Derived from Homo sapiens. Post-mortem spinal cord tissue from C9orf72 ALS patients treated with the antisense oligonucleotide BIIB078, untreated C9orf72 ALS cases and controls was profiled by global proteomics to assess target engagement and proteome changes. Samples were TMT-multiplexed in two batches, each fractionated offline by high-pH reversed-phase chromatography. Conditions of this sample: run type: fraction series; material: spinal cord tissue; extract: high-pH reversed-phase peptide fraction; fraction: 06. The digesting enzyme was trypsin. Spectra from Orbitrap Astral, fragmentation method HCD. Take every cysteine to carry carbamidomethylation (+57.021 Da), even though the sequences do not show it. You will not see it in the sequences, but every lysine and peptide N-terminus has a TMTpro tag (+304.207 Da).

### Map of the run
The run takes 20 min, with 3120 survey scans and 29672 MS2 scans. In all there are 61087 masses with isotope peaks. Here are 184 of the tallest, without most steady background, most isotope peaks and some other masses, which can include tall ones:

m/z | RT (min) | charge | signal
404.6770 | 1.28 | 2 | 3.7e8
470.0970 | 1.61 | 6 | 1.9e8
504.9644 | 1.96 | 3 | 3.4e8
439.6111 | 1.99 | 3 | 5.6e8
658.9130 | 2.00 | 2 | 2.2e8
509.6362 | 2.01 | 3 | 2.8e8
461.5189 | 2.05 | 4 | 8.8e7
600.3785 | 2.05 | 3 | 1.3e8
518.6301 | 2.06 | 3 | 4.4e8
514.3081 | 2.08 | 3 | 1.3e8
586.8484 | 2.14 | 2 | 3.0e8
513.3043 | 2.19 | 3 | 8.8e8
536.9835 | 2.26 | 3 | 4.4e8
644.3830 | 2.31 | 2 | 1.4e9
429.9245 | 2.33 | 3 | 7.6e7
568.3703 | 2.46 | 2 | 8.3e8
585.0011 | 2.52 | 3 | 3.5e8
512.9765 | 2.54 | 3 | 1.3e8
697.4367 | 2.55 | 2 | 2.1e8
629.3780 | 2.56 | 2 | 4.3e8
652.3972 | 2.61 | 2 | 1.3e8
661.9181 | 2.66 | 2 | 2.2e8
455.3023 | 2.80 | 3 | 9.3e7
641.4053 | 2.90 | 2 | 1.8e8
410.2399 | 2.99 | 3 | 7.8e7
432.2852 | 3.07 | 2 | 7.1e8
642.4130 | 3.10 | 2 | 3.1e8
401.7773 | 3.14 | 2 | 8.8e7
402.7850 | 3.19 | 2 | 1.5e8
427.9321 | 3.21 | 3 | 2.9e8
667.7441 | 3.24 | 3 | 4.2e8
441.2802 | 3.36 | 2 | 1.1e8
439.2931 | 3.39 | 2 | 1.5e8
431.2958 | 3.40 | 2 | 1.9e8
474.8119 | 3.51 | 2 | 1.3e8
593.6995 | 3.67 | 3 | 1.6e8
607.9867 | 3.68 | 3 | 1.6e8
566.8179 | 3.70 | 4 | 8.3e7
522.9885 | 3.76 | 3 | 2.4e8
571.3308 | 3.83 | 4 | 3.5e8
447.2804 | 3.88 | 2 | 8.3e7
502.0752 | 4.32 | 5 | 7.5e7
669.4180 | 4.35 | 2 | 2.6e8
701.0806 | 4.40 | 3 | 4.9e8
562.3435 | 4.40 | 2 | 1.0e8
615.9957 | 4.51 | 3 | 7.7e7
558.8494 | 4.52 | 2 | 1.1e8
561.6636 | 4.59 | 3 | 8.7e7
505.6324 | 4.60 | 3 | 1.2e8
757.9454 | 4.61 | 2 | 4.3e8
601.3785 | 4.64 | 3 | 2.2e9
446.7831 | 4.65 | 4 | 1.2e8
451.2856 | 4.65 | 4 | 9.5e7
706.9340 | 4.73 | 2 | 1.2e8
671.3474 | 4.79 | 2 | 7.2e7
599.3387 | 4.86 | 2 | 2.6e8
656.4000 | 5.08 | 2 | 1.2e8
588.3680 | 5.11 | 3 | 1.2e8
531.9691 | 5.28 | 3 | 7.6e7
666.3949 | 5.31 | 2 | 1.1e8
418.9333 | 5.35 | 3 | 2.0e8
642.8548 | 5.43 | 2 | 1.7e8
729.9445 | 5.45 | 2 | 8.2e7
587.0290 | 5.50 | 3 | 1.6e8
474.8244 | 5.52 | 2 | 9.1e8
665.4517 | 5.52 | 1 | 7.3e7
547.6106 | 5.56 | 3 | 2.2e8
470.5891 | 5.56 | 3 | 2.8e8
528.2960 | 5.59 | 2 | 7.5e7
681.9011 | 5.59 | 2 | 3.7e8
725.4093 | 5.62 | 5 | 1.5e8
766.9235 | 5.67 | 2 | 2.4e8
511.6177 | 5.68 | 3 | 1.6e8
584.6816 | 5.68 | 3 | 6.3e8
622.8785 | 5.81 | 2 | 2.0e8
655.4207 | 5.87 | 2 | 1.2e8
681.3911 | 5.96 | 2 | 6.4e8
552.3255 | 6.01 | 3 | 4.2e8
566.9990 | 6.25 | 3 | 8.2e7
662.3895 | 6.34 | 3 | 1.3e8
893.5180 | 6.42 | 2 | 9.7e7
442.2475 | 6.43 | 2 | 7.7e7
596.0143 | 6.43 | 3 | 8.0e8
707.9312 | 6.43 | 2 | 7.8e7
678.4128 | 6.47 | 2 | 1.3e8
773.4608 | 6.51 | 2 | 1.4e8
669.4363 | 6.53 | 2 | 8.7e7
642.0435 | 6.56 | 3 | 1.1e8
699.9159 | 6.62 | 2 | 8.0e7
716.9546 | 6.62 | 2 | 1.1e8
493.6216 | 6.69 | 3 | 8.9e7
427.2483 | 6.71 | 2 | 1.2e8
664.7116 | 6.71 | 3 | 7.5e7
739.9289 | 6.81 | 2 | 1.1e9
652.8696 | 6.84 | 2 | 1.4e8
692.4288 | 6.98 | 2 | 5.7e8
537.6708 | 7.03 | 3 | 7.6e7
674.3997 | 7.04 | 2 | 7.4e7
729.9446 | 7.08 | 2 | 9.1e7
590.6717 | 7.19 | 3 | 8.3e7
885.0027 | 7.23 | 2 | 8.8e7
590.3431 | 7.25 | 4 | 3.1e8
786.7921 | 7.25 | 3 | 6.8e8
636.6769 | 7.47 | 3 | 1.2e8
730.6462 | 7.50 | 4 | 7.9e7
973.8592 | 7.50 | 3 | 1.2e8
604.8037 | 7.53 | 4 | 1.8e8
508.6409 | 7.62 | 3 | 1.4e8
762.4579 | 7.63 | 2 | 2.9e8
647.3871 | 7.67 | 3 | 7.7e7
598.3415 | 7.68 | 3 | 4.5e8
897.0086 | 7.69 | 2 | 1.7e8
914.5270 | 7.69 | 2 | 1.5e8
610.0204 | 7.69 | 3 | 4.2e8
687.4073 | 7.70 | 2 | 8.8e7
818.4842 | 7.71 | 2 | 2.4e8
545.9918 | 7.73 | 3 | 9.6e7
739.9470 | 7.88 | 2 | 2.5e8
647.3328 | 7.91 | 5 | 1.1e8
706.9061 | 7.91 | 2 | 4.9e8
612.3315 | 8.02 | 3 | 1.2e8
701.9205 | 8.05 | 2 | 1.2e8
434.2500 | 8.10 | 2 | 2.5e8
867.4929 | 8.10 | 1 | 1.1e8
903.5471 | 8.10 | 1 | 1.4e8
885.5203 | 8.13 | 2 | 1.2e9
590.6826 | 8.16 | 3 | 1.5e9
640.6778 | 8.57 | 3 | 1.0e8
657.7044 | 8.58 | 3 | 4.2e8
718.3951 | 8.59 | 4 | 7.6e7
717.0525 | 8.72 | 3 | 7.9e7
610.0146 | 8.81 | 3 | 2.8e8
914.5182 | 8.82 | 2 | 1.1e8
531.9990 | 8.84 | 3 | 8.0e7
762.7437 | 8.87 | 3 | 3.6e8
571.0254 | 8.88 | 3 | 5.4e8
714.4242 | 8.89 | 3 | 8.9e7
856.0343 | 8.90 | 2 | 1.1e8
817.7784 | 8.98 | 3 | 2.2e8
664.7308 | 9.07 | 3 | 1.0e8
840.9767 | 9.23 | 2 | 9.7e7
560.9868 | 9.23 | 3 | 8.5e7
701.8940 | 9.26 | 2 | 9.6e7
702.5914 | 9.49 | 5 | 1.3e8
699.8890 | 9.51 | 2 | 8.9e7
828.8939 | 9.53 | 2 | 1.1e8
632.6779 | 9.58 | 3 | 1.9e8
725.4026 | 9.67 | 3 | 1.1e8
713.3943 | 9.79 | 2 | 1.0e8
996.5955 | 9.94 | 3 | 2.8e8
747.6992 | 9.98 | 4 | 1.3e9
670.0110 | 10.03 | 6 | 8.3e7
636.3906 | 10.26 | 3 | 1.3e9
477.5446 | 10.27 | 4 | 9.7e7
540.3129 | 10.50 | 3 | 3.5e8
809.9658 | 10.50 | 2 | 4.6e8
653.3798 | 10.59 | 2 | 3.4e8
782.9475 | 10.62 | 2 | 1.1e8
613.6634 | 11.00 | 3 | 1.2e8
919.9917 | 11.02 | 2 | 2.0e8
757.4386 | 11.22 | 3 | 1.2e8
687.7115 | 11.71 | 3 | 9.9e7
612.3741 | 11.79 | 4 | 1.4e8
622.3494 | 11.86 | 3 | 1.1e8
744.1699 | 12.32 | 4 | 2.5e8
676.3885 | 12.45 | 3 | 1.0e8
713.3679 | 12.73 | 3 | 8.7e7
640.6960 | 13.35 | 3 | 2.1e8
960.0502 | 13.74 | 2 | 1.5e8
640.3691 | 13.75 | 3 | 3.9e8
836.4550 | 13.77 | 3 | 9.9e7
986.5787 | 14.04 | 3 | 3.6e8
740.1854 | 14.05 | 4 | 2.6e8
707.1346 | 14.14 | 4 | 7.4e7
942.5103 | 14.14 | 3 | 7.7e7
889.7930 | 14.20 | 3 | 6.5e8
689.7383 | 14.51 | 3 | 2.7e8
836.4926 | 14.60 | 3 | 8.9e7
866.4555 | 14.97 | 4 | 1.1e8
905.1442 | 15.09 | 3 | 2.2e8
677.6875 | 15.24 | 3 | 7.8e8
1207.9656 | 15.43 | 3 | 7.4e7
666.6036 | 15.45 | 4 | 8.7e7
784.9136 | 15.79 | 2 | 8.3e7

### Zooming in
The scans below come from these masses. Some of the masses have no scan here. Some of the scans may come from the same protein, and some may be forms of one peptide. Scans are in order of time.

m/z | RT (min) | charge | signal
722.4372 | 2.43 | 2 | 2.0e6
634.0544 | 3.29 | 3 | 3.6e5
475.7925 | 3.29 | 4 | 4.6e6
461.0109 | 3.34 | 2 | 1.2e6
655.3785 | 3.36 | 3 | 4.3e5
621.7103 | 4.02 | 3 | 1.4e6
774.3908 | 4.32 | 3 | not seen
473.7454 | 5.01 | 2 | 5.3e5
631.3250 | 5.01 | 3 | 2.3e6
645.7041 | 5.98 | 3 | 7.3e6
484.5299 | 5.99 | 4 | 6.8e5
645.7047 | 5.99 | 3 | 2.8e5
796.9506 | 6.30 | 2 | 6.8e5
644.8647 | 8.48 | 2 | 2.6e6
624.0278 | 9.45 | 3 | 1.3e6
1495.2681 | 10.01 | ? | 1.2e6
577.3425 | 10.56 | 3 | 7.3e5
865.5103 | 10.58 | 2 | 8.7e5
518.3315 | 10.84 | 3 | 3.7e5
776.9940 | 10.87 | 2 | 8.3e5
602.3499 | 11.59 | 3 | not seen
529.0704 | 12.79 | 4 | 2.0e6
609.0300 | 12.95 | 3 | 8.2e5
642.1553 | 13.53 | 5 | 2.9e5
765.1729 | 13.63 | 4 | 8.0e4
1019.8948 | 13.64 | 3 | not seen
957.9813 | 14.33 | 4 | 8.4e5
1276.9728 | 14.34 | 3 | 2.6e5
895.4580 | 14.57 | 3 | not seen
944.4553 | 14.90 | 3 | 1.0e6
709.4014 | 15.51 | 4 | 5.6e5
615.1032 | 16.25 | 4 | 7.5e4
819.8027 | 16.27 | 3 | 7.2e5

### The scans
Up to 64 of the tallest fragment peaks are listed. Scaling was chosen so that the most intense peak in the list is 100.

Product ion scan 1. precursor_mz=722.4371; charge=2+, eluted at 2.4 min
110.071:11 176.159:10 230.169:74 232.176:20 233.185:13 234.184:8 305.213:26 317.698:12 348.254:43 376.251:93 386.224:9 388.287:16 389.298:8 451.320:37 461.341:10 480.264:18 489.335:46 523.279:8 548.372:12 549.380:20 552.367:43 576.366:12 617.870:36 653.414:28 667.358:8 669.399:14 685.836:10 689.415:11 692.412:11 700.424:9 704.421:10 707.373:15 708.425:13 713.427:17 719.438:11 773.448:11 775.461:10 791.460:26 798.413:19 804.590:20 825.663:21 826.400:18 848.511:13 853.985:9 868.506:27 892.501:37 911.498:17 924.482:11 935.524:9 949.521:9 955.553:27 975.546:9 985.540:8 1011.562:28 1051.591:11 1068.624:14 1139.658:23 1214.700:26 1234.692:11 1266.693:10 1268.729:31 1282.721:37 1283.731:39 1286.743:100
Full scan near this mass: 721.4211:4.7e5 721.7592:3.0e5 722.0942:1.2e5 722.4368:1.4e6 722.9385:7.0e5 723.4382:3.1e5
What it could be: no confident match

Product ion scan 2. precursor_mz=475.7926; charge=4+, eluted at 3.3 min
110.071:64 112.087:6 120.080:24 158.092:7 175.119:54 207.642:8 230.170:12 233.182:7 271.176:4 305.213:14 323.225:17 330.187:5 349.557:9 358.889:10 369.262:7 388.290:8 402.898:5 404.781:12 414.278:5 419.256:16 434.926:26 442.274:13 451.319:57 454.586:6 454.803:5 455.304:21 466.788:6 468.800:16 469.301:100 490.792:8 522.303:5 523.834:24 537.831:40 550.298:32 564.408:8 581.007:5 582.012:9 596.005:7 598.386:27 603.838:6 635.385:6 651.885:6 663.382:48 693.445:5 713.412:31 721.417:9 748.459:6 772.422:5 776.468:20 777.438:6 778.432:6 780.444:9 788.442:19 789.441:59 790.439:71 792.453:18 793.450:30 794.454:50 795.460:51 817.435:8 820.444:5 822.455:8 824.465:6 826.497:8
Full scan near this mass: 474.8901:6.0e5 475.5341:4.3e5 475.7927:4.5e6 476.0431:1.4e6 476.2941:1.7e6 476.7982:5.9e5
What it could be:
#1 KAEHLDFK (0.99)
Annotation: 451.32 y1 | 598.39 y2 | 713.41 y3 | 826.50 y4 | 369.26 b1^2 | 404.78 b2^2 | 469.30 b3^2 | 537.83 b4^2 | 358.89 b4^3 | 651.89 b6^2 | 434.93 b6^3 | 110.07 Imm-H | 120.08 Imm-F | 305.21 whole tag

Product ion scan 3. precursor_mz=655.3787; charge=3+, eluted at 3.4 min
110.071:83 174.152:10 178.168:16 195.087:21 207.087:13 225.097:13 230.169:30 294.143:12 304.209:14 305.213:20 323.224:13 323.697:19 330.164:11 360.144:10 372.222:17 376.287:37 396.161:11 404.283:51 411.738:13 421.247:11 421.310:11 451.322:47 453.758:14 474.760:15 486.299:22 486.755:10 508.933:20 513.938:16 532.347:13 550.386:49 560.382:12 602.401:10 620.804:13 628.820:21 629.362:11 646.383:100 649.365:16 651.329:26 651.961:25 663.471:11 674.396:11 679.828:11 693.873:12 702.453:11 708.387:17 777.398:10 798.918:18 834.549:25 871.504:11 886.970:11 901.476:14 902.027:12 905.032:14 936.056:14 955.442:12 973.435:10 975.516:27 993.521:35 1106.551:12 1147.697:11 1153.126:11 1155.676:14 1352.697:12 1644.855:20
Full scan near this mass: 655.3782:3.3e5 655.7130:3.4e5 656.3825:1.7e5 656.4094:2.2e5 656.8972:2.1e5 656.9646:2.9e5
What it could be:
#1 VQNPYSHGNIVK (0.99)
Annotation: 451.32 y1 | 550.39 y2 | 663.47 y3 | 486.30 y6^2 | 404.28 b1 | 532.35 b2 | 646.38 b3 | 993.52 b6 | 651.33 b9^2 | 708.39 y10-NH3^2 | 629.36 b3-NH3 | 975.52 b6-H2O | 376.29 a1 | 649.37 precursor-H2O^3 | 195.09 HG internal | 207.09 SH-H2O internal | 225.10 SH internal | 396.16 SHGN internal | 110.07 Imm-H | 305.21 whole tag

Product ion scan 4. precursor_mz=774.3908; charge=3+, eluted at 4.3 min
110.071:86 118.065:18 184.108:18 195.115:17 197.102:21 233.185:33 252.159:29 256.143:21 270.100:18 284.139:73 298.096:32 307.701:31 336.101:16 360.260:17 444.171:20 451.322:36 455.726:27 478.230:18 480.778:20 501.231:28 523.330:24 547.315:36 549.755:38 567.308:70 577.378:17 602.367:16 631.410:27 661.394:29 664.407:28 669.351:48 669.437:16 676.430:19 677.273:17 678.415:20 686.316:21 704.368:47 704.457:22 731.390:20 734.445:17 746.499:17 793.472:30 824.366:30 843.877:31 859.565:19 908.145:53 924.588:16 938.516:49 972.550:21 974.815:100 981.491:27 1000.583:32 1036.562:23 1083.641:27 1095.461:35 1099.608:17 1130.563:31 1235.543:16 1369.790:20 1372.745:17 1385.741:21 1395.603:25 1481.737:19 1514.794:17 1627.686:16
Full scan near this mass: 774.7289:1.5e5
What it could be:
#1 FDHHCPWVGNCVGK (0.90)
Annotation: 451.32 y1 | 938.52 y6 | 567.31 b2 | 704.37 b3 | 501.23 b5^2 | 549.76 b6^2 | 110.07 Imm-H

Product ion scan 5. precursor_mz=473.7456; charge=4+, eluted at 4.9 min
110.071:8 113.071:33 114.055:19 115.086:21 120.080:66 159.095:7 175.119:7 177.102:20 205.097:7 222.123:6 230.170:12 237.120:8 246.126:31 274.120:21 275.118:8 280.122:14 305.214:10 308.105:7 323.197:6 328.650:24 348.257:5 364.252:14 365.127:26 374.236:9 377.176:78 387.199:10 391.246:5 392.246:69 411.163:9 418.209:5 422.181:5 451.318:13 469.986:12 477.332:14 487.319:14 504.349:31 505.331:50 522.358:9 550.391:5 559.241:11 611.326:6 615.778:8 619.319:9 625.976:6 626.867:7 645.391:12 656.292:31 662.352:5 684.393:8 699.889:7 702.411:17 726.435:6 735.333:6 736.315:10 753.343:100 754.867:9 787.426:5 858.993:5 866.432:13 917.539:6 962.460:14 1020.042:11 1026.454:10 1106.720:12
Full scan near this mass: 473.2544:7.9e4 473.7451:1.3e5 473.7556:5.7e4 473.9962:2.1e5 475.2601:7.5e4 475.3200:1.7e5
What it could be:
#1 SIRGFCLPPHCSR as its M+1 isotope (0.90)
Annotation: 175.12 y1 | 422.18 y3 | 559.24 y4 | 280.12 y4^2 | 656.29 y5 | 328.65 y5^2 | 753.34 y6 | 377.18 y6^2 | 866.43 y7 | 1026.45 y8 | 615.78 y10^2 | 392.25 b1 | 505.33 b2 | 735.33 y6-H2O | 736.32 y6-NH3 | 487.32 b2-H2O | 364.25 a1 | 477.33 a2 | 177.10 GF-CO internal | 205.10 GF internal | 246.13 CL-CO internal | 274.12 CL internal | 308.11 FC internal | 365.13 GFC internal | 110.07 Imm-H | 120.08 Imm-F | 305.21 whole tag

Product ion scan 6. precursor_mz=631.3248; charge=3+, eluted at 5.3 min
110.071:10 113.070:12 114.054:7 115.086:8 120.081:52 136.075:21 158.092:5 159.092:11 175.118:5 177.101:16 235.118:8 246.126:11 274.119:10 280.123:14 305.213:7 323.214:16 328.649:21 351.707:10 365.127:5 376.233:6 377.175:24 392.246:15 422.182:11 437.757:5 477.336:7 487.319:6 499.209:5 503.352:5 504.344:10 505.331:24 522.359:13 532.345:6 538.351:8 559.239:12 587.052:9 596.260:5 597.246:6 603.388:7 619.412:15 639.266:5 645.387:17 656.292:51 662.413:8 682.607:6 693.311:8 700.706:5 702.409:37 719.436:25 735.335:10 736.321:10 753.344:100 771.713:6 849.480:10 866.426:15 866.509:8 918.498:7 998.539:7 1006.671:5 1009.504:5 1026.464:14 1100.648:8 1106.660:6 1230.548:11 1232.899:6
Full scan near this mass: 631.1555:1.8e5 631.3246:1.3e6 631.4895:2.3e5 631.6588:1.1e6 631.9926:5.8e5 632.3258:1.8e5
What it could be:
#1 SIR[+0.9840]GFCLPPHCSR (0.90)
Annotation: 175.12 y1 | 422.18 y3 | 559.24 y4 | 280.12 y4^2 | 656.29 y5 | 328.65 y5^2 | 753.34 y6 | 377.18 y6^2 | 866.43 y7 | 1026.46 y8 | 1230.55 y10 | 392.25 b1 | 505.33 b2 | 662.41 b3 | 719.44 b4 | 866.51 b5 | 158.09 y1-NH3 | 639.27 y5-NH3 | 735.34 y6-H2O | 736.32 y6-NH3 | 487.32 b2-H2O | 645.39 b3-NH3 | 702.41 b4-NH3 | 351.71 b4-NH3^2 | 849.48 b5-NH3 | 1009.50 b6-NH3 | 477.34 a2 | 235.12 PH internal | 246.13 CL-CO internal | 274.12 CL internal | 365.13 GFC internal | 110.07 Imm-H | 120.08 Imm-F | 305.21 whole tag

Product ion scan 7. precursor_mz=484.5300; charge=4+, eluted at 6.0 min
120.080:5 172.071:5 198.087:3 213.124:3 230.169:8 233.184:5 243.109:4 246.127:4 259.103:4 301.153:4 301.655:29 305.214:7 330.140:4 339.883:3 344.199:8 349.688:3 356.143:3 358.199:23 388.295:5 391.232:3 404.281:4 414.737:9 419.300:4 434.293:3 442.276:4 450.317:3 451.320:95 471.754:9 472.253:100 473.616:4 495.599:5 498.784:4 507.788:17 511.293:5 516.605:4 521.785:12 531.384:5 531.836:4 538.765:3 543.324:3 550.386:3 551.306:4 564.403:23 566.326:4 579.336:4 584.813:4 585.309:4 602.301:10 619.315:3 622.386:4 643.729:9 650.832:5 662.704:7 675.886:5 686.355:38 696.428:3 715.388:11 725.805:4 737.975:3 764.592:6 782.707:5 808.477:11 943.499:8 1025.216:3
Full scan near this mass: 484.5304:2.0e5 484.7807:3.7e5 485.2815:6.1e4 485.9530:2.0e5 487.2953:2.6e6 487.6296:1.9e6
What it could be:
#1 HCILDVSGNAIK (0.99)
Annotation: 451.32 y1 | 564.40 y2 | 442.28 b1 | 602.30 b2 | 301.66 b2^2 | 715.39 b3 | 358.20 b3^2 | 414.74 b4^2 | 943.50 b5 | 472.25 b5^2 | 521.79 b6^2 | 650.83 b9^2 | 686.36 b10^2 | 434.29 y1-NH3 | 584.81 b8-H2O^2 | 172.07 GN internal | 243.11 GNA internal | 259.10 SGN internal | 330.14 SGNA internal | 305.21 whole tag | 585.31 b8-H2O^2 M+1

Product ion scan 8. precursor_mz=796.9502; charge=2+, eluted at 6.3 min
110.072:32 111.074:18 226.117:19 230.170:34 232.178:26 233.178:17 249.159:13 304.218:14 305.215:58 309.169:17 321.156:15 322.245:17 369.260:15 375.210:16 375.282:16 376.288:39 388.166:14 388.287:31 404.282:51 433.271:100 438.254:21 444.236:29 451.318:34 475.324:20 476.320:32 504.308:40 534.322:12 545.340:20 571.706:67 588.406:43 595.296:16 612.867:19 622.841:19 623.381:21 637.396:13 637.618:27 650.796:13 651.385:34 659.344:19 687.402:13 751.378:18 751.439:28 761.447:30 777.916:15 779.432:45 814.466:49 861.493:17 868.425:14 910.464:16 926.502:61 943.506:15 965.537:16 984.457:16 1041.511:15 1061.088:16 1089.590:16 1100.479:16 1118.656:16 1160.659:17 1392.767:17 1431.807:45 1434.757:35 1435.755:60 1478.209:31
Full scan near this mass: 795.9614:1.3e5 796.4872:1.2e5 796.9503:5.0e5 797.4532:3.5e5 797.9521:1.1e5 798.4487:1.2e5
What it could be:
#1 QAFQFTDK (0.95)
Annotation: 451.32 y1 | 814.47 y4 | 1089.59 y6 | 433.27 b1 | 504.31 b2 | 651.39 b3 | 779.43 b4 | 926.50 b5 | 476.32 a2 | 623.38 a3 | 751.44 a4 | 305.22 whole tag

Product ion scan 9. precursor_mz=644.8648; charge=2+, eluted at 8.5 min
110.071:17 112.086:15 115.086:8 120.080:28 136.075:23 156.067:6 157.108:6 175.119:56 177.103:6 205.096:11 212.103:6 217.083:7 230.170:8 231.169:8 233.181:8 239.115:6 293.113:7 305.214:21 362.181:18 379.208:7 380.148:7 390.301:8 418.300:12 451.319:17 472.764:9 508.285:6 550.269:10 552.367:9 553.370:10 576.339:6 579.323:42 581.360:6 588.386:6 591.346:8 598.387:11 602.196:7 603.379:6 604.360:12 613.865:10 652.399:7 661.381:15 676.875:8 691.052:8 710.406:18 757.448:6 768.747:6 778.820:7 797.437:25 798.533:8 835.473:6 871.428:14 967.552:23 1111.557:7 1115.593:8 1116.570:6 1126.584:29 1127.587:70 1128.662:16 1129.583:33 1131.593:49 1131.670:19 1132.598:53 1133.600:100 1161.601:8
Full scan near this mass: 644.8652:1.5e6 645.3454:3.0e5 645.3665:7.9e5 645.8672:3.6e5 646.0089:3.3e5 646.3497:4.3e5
What it could be:
#1 LYESLGFR (0.99)
Annotation: 175.12 y1 | 379.21 y3 | 579.32 y5 | 871.43 y7 | 418.30 b1 | 581.36 b2 | 710.41 b3 | 797.44 b4 | 967.55 b6 | 157.11 y1-H2O | 362.18 y3-NH3 | 390.30 a1 | 553.37 a2 | 380.15 YES internal | 112.09 Imm-R-NH3 | 120.08 Imm-F | 136.08 Imm-Y | 305.21 whole tag

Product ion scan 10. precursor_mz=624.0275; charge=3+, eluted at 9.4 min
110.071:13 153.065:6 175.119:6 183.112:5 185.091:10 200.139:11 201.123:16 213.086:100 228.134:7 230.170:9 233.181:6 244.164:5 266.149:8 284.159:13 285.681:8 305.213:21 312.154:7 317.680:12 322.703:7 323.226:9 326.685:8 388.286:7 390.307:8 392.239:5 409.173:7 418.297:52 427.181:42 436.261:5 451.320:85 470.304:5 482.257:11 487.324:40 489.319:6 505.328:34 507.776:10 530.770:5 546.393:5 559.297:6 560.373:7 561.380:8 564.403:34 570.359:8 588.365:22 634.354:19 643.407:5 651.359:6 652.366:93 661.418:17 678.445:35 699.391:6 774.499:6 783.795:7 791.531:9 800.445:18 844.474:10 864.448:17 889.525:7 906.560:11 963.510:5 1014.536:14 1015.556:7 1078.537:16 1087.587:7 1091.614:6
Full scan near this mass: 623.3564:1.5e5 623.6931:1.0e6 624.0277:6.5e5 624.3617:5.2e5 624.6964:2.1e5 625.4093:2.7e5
What it could be: unknown

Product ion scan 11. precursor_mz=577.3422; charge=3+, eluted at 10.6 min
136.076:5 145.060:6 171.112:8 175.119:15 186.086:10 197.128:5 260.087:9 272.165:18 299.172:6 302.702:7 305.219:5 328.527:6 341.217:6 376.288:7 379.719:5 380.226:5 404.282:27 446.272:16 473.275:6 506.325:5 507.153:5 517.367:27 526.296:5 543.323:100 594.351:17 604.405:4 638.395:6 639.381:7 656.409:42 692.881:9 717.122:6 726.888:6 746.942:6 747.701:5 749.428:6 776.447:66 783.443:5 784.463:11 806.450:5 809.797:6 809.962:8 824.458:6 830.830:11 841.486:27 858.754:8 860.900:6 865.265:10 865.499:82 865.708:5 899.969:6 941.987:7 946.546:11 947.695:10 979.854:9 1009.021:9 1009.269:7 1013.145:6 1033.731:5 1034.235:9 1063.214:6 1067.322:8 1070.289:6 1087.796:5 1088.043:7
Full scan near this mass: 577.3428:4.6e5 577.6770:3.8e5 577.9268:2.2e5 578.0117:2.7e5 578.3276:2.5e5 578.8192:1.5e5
What it could be:
#1 VLSGDLGQLPTGIR (0.99)
Annotation: 175.12 y1 | 446.27 y4 | 543.32 y5 | 272.17 y5^2 | 656.41 y6 | 784.46 y7 | 841.49 y8 | 404.28 b1 | 517.37 b2 | 604.41 b3 | 776.45 b5 | 946.55 b7 | 526.30 y5-NH3 | 638.40 y6-H2O | 639.38 y6-NH3 | 824.46 y8-NH3 | 376.29 a1 | 145.06 SG internal | 171.11 LG internal | 186.09 GQ internal | 260.09 SGD internal | 299.17 LGQ internal

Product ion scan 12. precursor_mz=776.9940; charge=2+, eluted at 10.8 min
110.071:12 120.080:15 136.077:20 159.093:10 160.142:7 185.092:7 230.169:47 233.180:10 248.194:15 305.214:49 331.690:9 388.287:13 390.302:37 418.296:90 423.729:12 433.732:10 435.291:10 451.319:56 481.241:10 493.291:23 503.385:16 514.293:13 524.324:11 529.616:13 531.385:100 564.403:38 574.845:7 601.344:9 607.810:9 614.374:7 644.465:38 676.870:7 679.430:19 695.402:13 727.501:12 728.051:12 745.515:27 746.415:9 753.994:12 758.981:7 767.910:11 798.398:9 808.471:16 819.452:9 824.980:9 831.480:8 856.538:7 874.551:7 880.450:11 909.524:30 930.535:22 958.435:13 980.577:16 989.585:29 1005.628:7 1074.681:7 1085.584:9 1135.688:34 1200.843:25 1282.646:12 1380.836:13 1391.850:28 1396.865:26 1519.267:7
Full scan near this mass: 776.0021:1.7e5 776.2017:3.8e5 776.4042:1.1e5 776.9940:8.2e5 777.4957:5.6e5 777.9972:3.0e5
What it could be:
#1 LLITEDLK (0.99)
Annotation: 451.32 y1 | 564.40 y2 | 679.43 y3 | 808.47 y4 | 909.52 y5 | 1135.69 y7 | 418.30 b1 | 531.39 b2 | 644.47 b3 | 745.52 b4 | 874.55 b5 | 989.59 b6 | 727.50 b4-H2O | 856.54 b5-H2O | 390.30 a1 | 503.39 a2 | 305.21 whole tag

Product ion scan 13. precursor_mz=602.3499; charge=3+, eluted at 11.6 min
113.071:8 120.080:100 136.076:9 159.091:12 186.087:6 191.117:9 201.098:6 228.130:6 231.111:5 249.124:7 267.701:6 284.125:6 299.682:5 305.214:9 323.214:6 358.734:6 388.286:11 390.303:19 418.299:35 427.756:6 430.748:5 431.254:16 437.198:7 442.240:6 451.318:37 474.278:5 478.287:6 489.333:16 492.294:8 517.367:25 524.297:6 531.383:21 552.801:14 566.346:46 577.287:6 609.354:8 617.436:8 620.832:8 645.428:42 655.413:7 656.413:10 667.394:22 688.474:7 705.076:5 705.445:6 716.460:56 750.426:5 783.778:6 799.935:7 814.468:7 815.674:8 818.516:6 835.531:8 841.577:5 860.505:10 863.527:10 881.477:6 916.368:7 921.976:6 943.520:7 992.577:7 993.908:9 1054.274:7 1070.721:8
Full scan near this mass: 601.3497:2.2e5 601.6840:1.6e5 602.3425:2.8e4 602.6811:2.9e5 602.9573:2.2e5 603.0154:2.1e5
Compared with scan 8, this peptide measures about 212.14 Da heavier. Recurring here: scan 8's y1 and y4. Moved by the same mass: that scan's b1 to 645.43 (b3 here), b2 to 716.46 (b4 here), b3 to 863.53 (b5 here).
What it could be:
#1 LVQAFQFTDK (0.90)
Annotation: 451.32 y1 | 566.35 y2 | 667.39 y3 | 814.47 y4 | 418.30 b1 | 517.37 b2 | 645.43 b3 | 716.46 b4 | 863.53 b5 | 390.30 a1 | 617.44 a3 | 835.53 a5 | 231.11 FT-H2O internal | 249.12 FT internal | 120.08 Imm-F | 305.21 whole tag

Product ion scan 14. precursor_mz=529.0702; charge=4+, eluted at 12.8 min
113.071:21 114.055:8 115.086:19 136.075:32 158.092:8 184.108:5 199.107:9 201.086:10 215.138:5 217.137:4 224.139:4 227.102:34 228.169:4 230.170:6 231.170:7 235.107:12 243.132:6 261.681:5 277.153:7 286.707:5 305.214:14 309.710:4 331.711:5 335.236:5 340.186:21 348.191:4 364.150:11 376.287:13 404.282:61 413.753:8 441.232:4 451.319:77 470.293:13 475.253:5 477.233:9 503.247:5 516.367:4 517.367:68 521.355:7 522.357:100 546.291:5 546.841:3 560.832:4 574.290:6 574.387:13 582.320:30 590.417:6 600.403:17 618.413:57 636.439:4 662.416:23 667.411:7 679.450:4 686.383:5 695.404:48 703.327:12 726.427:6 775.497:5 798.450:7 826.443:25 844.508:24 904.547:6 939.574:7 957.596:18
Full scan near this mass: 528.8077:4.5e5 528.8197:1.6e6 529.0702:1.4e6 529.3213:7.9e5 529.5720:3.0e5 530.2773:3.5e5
What it could be:
#1 VLTPELYAELRAK as its M+2 isotope (0.90)
Annotation: 451.32 y1 | 522.36 y2 | 261.68 y2^2 | 404.28 b1 | 517.37 b2 | 618.41 b3 | 844.51 b5 | 957.60 b6 | 600.40 b3-H2O | 939.57 b6-H2O | 376.29 a1 | 590.42 a3 | 199.11 TP internal | 201.09 AE internal | 215.14 LT internal | 227.10 PE internal | 235.11 YA internal | 243.13 EL internal | 277.15 LY internal | 340.19 PEL internal | 348.19 LYA internal | 364.15 YAE internal | 441.23 LTPE internal | 477.23 ELYA internal | 503.25 PELY internal | 574.29 PELYA internal | 703.33 PELYAE internal | 136.08 Imm-Y | 305.21 whole tag

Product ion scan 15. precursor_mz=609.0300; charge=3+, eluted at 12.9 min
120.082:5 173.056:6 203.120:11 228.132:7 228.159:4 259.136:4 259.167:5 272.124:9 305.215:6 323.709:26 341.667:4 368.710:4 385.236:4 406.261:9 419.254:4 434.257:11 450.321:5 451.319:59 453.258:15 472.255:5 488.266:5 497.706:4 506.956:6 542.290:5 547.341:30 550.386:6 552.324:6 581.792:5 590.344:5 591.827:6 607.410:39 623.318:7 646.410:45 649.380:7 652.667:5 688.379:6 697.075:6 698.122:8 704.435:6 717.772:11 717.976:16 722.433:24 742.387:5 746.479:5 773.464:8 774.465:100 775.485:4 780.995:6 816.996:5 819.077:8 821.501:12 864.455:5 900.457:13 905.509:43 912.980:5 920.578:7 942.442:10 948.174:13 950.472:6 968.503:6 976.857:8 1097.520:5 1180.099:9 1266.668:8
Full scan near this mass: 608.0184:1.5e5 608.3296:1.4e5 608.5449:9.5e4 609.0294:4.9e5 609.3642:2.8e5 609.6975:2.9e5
What it could be:
#1 ELVQMVVDGVK (0.99)
Annotation: 451.32 y1 | 550.39 y2 | 607.41 y3 | 722.43 y4 | 821.50 y5 | 920.58 y6 | 590.34 y8^2 | 434.26 b1 | 547.34 b2 | 646.41 b3 | 774.47 b4 | 905.51 b5 | 704.44 y4-H2O | 406.26 a1 | 173.06 DG internal | 228.13 VQ internal | 272.12 VDG internal | 472.26 LVQM internal | 305.22 whole tag

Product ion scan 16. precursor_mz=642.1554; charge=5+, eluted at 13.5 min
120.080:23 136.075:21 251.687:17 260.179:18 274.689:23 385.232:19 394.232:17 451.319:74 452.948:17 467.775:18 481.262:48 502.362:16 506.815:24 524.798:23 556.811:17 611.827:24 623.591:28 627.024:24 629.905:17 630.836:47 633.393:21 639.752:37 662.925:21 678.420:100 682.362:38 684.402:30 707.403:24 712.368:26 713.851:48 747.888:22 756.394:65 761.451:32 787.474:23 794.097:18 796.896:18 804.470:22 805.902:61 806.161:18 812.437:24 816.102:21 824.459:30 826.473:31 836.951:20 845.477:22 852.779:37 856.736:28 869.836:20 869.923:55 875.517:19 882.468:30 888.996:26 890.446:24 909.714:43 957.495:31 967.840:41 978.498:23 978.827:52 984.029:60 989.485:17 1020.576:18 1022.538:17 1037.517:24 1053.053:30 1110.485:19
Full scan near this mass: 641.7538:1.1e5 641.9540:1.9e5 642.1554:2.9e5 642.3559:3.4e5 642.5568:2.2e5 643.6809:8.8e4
What it could be:
#1 SFVWHALDYADELPKPEQLAIR (0.90)
Annotation: 826.47 y7 | 678.42 y9^2 | 824.46 b4 | 481.26 b5^2 | 630.84 b8^2 | 712.37 b9^2 | 747.89 b10^2 | 869.92 b12^2 | 1022.54 y15-H2O^2 | 120.08 Imm-F | 136.08 Imm-Y

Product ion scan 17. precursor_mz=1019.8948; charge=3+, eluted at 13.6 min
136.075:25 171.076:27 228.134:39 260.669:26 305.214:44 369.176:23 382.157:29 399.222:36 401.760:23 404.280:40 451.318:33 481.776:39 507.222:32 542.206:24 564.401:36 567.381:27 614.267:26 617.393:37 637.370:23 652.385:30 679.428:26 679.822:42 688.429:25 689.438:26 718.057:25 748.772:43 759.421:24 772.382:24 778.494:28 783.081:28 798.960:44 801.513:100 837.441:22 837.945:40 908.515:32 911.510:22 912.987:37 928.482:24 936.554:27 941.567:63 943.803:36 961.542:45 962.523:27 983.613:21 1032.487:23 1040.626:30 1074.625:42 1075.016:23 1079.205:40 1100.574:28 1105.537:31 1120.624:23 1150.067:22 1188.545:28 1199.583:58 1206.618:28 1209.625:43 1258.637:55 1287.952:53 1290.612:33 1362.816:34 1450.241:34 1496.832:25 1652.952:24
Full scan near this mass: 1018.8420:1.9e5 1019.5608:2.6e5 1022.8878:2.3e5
What it could be:
#1 VNVAICLQGTSGPDPTTVYVDLK as its M+2 isotope (0.99)
Annotation: 451.32 y1 | 564.40 y2 | 679.43 y3 | 778.49 y4 | 941.57 y5 | 1040.63 y6 | 404.28 b1 | 617.39 b3 | 688.43 b4 | 801.51 b5 | 961.54 b6 | 1074.63 b7 | 399.22 PTTV internal | 136.08 Imm-Y | 305.21 whole tag | 689.44 b4 M+1

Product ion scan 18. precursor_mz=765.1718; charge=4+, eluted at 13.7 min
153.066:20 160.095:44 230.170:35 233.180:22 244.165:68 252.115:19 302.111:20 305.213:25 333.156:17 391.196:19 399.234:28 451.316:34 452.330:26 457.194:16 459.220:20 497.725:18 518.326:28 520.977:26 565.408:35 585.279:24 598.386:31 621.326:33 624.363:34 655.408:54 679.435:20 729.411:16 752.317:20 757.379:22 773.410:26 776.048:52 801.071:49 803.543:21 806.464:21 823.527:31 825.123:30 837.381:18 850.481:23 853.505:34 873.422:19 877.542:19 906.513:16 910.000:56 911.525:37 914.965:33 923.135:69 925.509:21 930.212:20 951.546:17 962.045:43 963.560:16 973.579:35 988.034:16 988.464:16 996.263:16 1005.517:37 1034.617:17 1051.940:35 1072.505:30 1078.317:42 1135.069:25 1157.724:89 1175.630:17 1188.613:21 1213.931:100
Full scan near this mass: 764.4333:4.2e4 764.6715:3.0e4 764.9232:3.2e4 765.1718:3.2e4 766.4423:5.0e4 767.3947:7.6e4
What it could be: none found

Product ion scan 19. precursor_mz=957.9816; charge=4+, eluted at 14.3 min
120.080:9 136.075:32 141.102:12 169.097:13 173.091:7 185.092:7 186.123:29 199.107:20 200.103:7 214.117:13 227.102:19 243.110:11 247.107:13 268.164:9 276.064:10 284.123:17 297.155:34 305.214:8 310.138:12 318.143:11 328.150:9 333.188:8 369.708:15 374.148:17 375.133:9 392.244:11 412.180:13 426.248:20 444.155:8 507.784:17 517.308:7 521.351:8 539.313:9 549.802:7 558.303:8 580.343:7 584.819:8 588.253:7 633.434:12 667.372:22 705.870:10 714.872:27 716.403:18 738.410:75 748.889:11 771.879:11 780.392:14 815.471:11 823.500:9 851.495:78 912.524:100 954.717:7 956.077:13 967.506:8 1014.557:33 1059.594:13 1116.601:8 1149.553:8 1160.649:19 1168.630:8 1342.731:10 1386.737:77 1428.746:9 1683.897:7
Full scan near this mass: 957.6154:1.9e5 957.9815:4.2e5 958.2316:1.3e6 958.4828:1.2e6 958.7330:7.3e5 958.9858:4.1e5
What it could be:
#1 SFQALYTANQMVNVCDPAQPETFPVAQALASR (0.90)
Annotation: 333.19 y3 | 517.31 y5 | 716.40 y7 | 815.47 y8 | 912.52 y9 | 1059.59 y10 | 1160.65 y11 | 1386.74 y13 | 392.24 b1 | 539.31 b2 | 667.37 b3 | 738.41 b4 | 851.50 b5 | 1014.56 b6 | 1428.75 b10 | 748.89 y14-H2O^2 | 1168.63 b8-H2O | 823.50 a5 | 141.10 PA-CO internal | 169.10 PA internal | 173.09 TA internal | 186.12 VN-CO internal | 199.11 PE-CO internal | 200.10 QA internal | 214.12 VN internal | 227.10 PE internal | 243.11 NQ internal | 268.16 PVA internal | 276.06 CD internal | 284.12 DPA internal | 297.16 PAQ internal | 310.14 PET-H2O internal | 328.15 PET internal | 374.15 NQM internal | 375.13 VCD internal | 412.18 DPAQ internal | 444.16 CDPA internal | 580.34 PVAQAL internal | 120.08 Imm-F | 136.08 Imm-Y | 305.21 whole tag

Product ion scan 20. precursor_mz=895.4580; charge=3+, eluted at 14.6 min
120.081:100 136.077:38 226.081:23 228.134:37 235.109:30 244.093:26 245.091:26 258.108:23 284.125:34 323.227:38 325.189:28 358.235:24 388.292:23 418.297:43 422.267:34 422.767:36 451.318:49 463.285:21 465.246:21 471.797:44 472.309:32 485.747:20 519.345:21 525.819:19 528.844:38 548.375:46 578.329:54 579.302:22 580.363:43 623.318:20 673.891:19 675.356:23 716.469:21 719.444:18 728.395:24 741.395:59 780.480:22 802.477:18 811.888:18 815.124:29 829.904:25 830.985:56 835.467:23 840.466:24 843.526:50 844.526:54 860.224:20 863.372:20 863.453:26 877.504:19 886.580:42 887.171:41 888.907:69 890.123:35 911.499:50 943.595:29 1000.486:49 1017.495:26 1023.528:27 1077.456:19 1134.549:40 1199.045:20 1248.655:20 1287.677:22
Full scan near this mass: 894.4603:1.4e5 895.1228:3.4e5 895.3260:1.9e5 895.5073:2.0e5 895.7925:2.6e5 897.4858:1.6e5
What it could be: no peptide assigned

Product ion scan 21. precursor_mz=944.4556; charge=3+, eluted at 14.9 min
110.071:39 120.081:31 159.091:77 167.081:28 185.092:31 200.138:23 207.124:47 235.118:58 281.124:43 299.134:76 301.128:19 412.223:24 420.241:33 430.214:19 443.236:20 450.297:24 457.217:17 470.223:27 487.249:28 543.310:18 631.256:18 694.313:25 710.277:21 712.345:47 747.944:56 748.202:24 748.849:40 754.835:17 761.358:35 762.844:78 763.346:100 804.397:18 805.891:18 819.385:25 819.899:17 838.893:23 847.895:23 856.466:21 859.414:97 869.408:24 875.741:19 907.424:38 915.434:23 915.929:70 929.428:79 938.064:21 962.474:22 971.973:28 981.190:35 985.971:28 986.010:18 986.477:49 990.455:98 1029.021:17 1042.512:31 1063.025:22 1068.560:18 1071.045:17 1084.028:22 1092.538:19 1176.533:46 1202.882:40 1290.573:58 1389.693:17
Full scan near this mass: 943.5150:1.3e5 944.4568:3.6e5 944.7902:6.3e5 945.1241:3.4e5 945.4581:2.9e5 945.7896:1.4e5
What it could be:
#1 DYEFMWNPHLGYILTCPSNLG (0.99)
Annotation: 487.25 y5 | 420.24 b1 | 712.35 b3 | 859.41 b4 | 990.46 b5 | 1176.53 b6 | 1290.57 b7 | 762.84 b9^2 | 819.39 b10^2 | 847.90 b11^2 | 929.43 b12^2 | 985.97 b13^2 | 1042.51 b14^2 | 470.22 y5-NH3 | 819.90 y15-NH3^2 | 838.89 b11-H2O^2 | 1084.03 b15-H2O^2 | 167.08 PS-H2O internal | 185.09 PS internal | 207.12 PH-CO internal | 235.12 PH internal | 281.12 PSN-H2O internal | 299.13 PSN internal | 301.13 WN internal | 110.07 Imm-H | 120.08 Imm-F | 159.09 Imm-W | 763.35 b9^2 M+1 | 986.48 b13^2 M+1

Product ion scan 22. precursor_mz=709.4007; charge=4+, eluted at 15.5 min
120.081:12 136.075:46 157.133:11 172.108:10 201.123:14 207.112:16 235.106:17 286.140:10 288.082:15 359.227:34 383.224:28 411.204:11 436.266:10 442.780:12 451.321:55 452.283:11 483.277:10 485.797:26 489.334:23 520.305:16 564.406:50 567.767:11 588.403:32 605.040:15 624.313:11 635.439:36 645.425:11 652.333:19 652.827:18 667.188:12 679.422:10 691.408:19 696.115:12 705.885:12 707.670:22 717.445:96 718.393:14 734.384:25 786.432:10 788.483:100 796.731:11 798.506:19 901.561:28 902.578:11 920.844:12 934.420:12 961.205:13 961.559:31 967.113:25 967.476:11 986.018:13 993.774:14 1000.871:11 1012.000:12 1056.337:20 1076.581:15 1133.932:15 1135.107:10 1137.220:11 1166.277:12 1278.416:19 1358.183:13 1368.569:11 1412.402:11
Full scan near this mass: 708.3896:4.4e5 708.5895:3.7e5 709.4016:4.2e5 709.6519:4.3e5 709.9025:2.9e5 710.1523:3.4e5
What it could be:
#1 LAVEALSSLDGDLAGRYYALK as its M+1 isotope (0.90)
Annotation: 451.32 y1 | 564.41 y2 | 635.44 y3 | 798.51 y4 | 961.56 y5 | 489.33 b2 | 588.40 b3 | 717.45 b4 | 788.48 b5 | 901.56 b6 | 201.12 LS internal | 207.11 YA-CO internal | 235.11 YA internal | 286.14 LDG internal | 288.08 DGD internal | 136.08 Imm-Y

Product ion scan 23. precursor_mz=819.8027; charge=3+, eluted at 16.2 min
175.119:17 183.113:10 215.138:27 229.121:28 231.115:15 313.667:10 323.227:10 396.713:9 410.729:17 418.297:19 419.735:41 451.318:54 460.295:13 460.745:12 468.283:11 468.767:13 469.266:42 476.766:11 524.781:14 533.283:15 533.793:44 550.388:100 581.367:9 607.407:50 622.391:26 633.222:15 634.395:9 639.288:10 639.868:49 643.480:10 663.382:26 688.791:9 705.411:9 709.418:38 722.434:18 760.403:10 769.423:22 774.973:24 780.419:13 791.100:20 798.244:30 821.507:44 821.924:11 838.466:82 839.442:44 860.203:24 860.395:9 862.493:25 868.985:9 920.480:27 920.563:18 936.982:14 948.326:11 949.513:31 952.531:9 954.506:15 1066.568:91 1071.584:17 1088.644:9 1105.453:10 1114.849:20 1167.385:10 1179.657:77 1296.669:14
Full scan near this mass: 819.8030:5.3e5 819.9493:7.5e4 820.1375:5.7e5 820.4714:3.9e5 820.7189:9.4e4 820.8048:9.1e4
Against scan 15, this peptide measures about 632.32 Da heavier. Recurring here: that scan's y1, y2, y3, y4, y5 and y6. Moved by the same mass: scan 15's b1 to 1066.57 (b7 here), b2 to 1179.66 (b8 here).
What it could be:
#1 LGFSEVELVQMVVDGVK (0.99)
Annotation: 451.32 y1 | 550.39 y2 | 607.41 y3 | 722.43 y4 | 821.51 y5 | 920.56 y6 | 639.87 y9^2 | 418.30 b1 | 622.39 b3 | 709.42 b4 | 838.47 b5 | 1066.57 b7 | 1179.66 b8 | 705.41 y4-NH3 | 231.12 MV internal

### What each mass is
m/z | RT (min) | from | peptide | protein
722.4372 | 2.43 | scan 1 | no label | -
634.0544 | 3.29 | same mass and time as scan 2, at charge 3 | KAEHLDFK | RANBP2
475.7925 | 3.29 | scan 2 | KAEHLDFK | RANBP2
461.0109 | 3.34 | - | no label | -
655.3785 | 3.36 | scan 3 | VQNPYSHGNIVK | ZDHHC9
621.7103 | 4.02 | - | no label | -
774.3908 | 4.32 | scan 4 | FDHHCPWVGNCVGK | ZDHHC9 (or a close relative)
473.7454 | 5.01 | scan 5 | SIRGFCLPPHCSR as its M+1 isotope | CKB
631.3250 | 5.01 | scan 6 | SIR[+0.9840]GFCLPPHCSR | CKB
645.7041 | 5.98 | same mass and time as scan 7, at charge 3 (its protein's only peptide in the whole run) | HCILDVSGNAIK | DLG2 (or a close relative) (rests on one peptide)
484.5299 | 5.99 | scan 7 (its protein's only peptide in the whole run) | HCILDVSGNAIK | DLG2 (or a close relative) (rests on one peptide)
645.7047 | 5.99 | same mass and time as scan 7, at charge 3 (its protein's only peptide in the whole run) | HCILDVSGNAIK | DLG2 (or a close relative) (rests on one peptide)
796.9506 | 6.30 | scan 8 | QAFQFTDK | PRDX1
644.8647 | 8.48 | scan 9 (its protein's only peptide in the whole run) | LYESLGFR | NAT8L (rests on one peptide)
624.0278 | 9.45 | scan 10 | no label | -
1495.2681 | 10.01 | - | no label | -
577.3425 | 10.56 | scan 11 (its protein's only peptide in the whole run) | VLSGDLGQLPTGIR | PCK2 (rests on one peptide)
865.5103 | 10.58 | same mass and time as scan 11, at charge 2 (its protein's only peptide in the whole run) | VLSGDLGQLPTGIR | PCK2 (rests on one peptide)
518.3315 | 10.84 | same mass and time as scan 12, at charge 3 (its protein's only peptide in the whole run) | LLITEDLK | PPID (rests on one peptide)
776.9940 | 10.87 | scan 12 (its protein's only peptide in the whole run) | LLITEDLK | PPID (rests on one peptide)
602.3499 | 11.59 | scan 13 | LVQAFQFTDK | PRDX1
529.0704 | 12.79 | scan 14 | VLTPELYAELRAK as its M+2 isotope | CKB
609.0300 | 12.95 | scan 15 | ELVQMVVDGVK | CKB
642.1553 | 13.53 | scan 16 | SFVWHALDYADELPKPEQLAIR | RANBP2
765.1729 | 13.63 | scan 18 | no label | -
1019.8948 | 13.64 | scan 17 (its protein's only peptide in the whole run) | VNVAICLQGTSGPDPTTVYVDLK as its M+2 isotope | DIP2B (rests on one peptide)
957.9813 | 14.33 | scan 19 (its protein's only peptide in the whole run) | SFQALYTANQMVNVCDPAQPETFPVAQALASR | MAN2C1 (rests on one peptide)
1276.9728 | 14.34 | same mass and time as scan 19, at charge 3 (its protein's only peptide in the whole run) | SFQALYTANQMVNVCDPAQPETFPVAQALASR | MAN2C1 (rests on one peptide)
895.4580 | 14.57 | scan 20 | no label | -
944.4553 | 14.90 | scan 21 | DYEFMWNPHLGYILTCPSNLG | CKB
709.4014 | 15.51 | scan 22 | LAVEALSSLDGDLAGRYYALK as its M+1 isotope | CKB
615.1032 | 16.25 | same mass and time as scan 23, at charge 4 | LGFSEVELVQMVVDGVK | CKB
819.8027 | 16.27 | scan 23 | LGFSEVELVQMVVDGVK | CKB

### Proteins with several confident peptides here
- Scans 2 and 16: 2 peptides of E3 SUMO-protein ligase RanBP2 (RANBP2, P49792). These scans cover residues 1263-1284 and 3178-3185 of its 3224 residues.
- Scans 3 and 4: 2 peptides of Palmitoyltransferase ZDHHC9 (ZDHHC9, Q9Y397). These scans cover residues 165-178 and 270-281 of its 364 residues. 1 of the peptides could also come from a close relative.
- Scans 5, 6, 14, 15, 21, 22 and 23: 6 peptides of Creatine kinase B-type (CKB, P12277). These scans cover residues 33-45, 136-148, 157-177, 268-288 and 342-358 of its 381 residues.
- Scans 8 and 13: 2 peptides of Peroxiredoxin-1 (PRDX1, Q06830). These scans cover residues 159-168 of its 199 residues.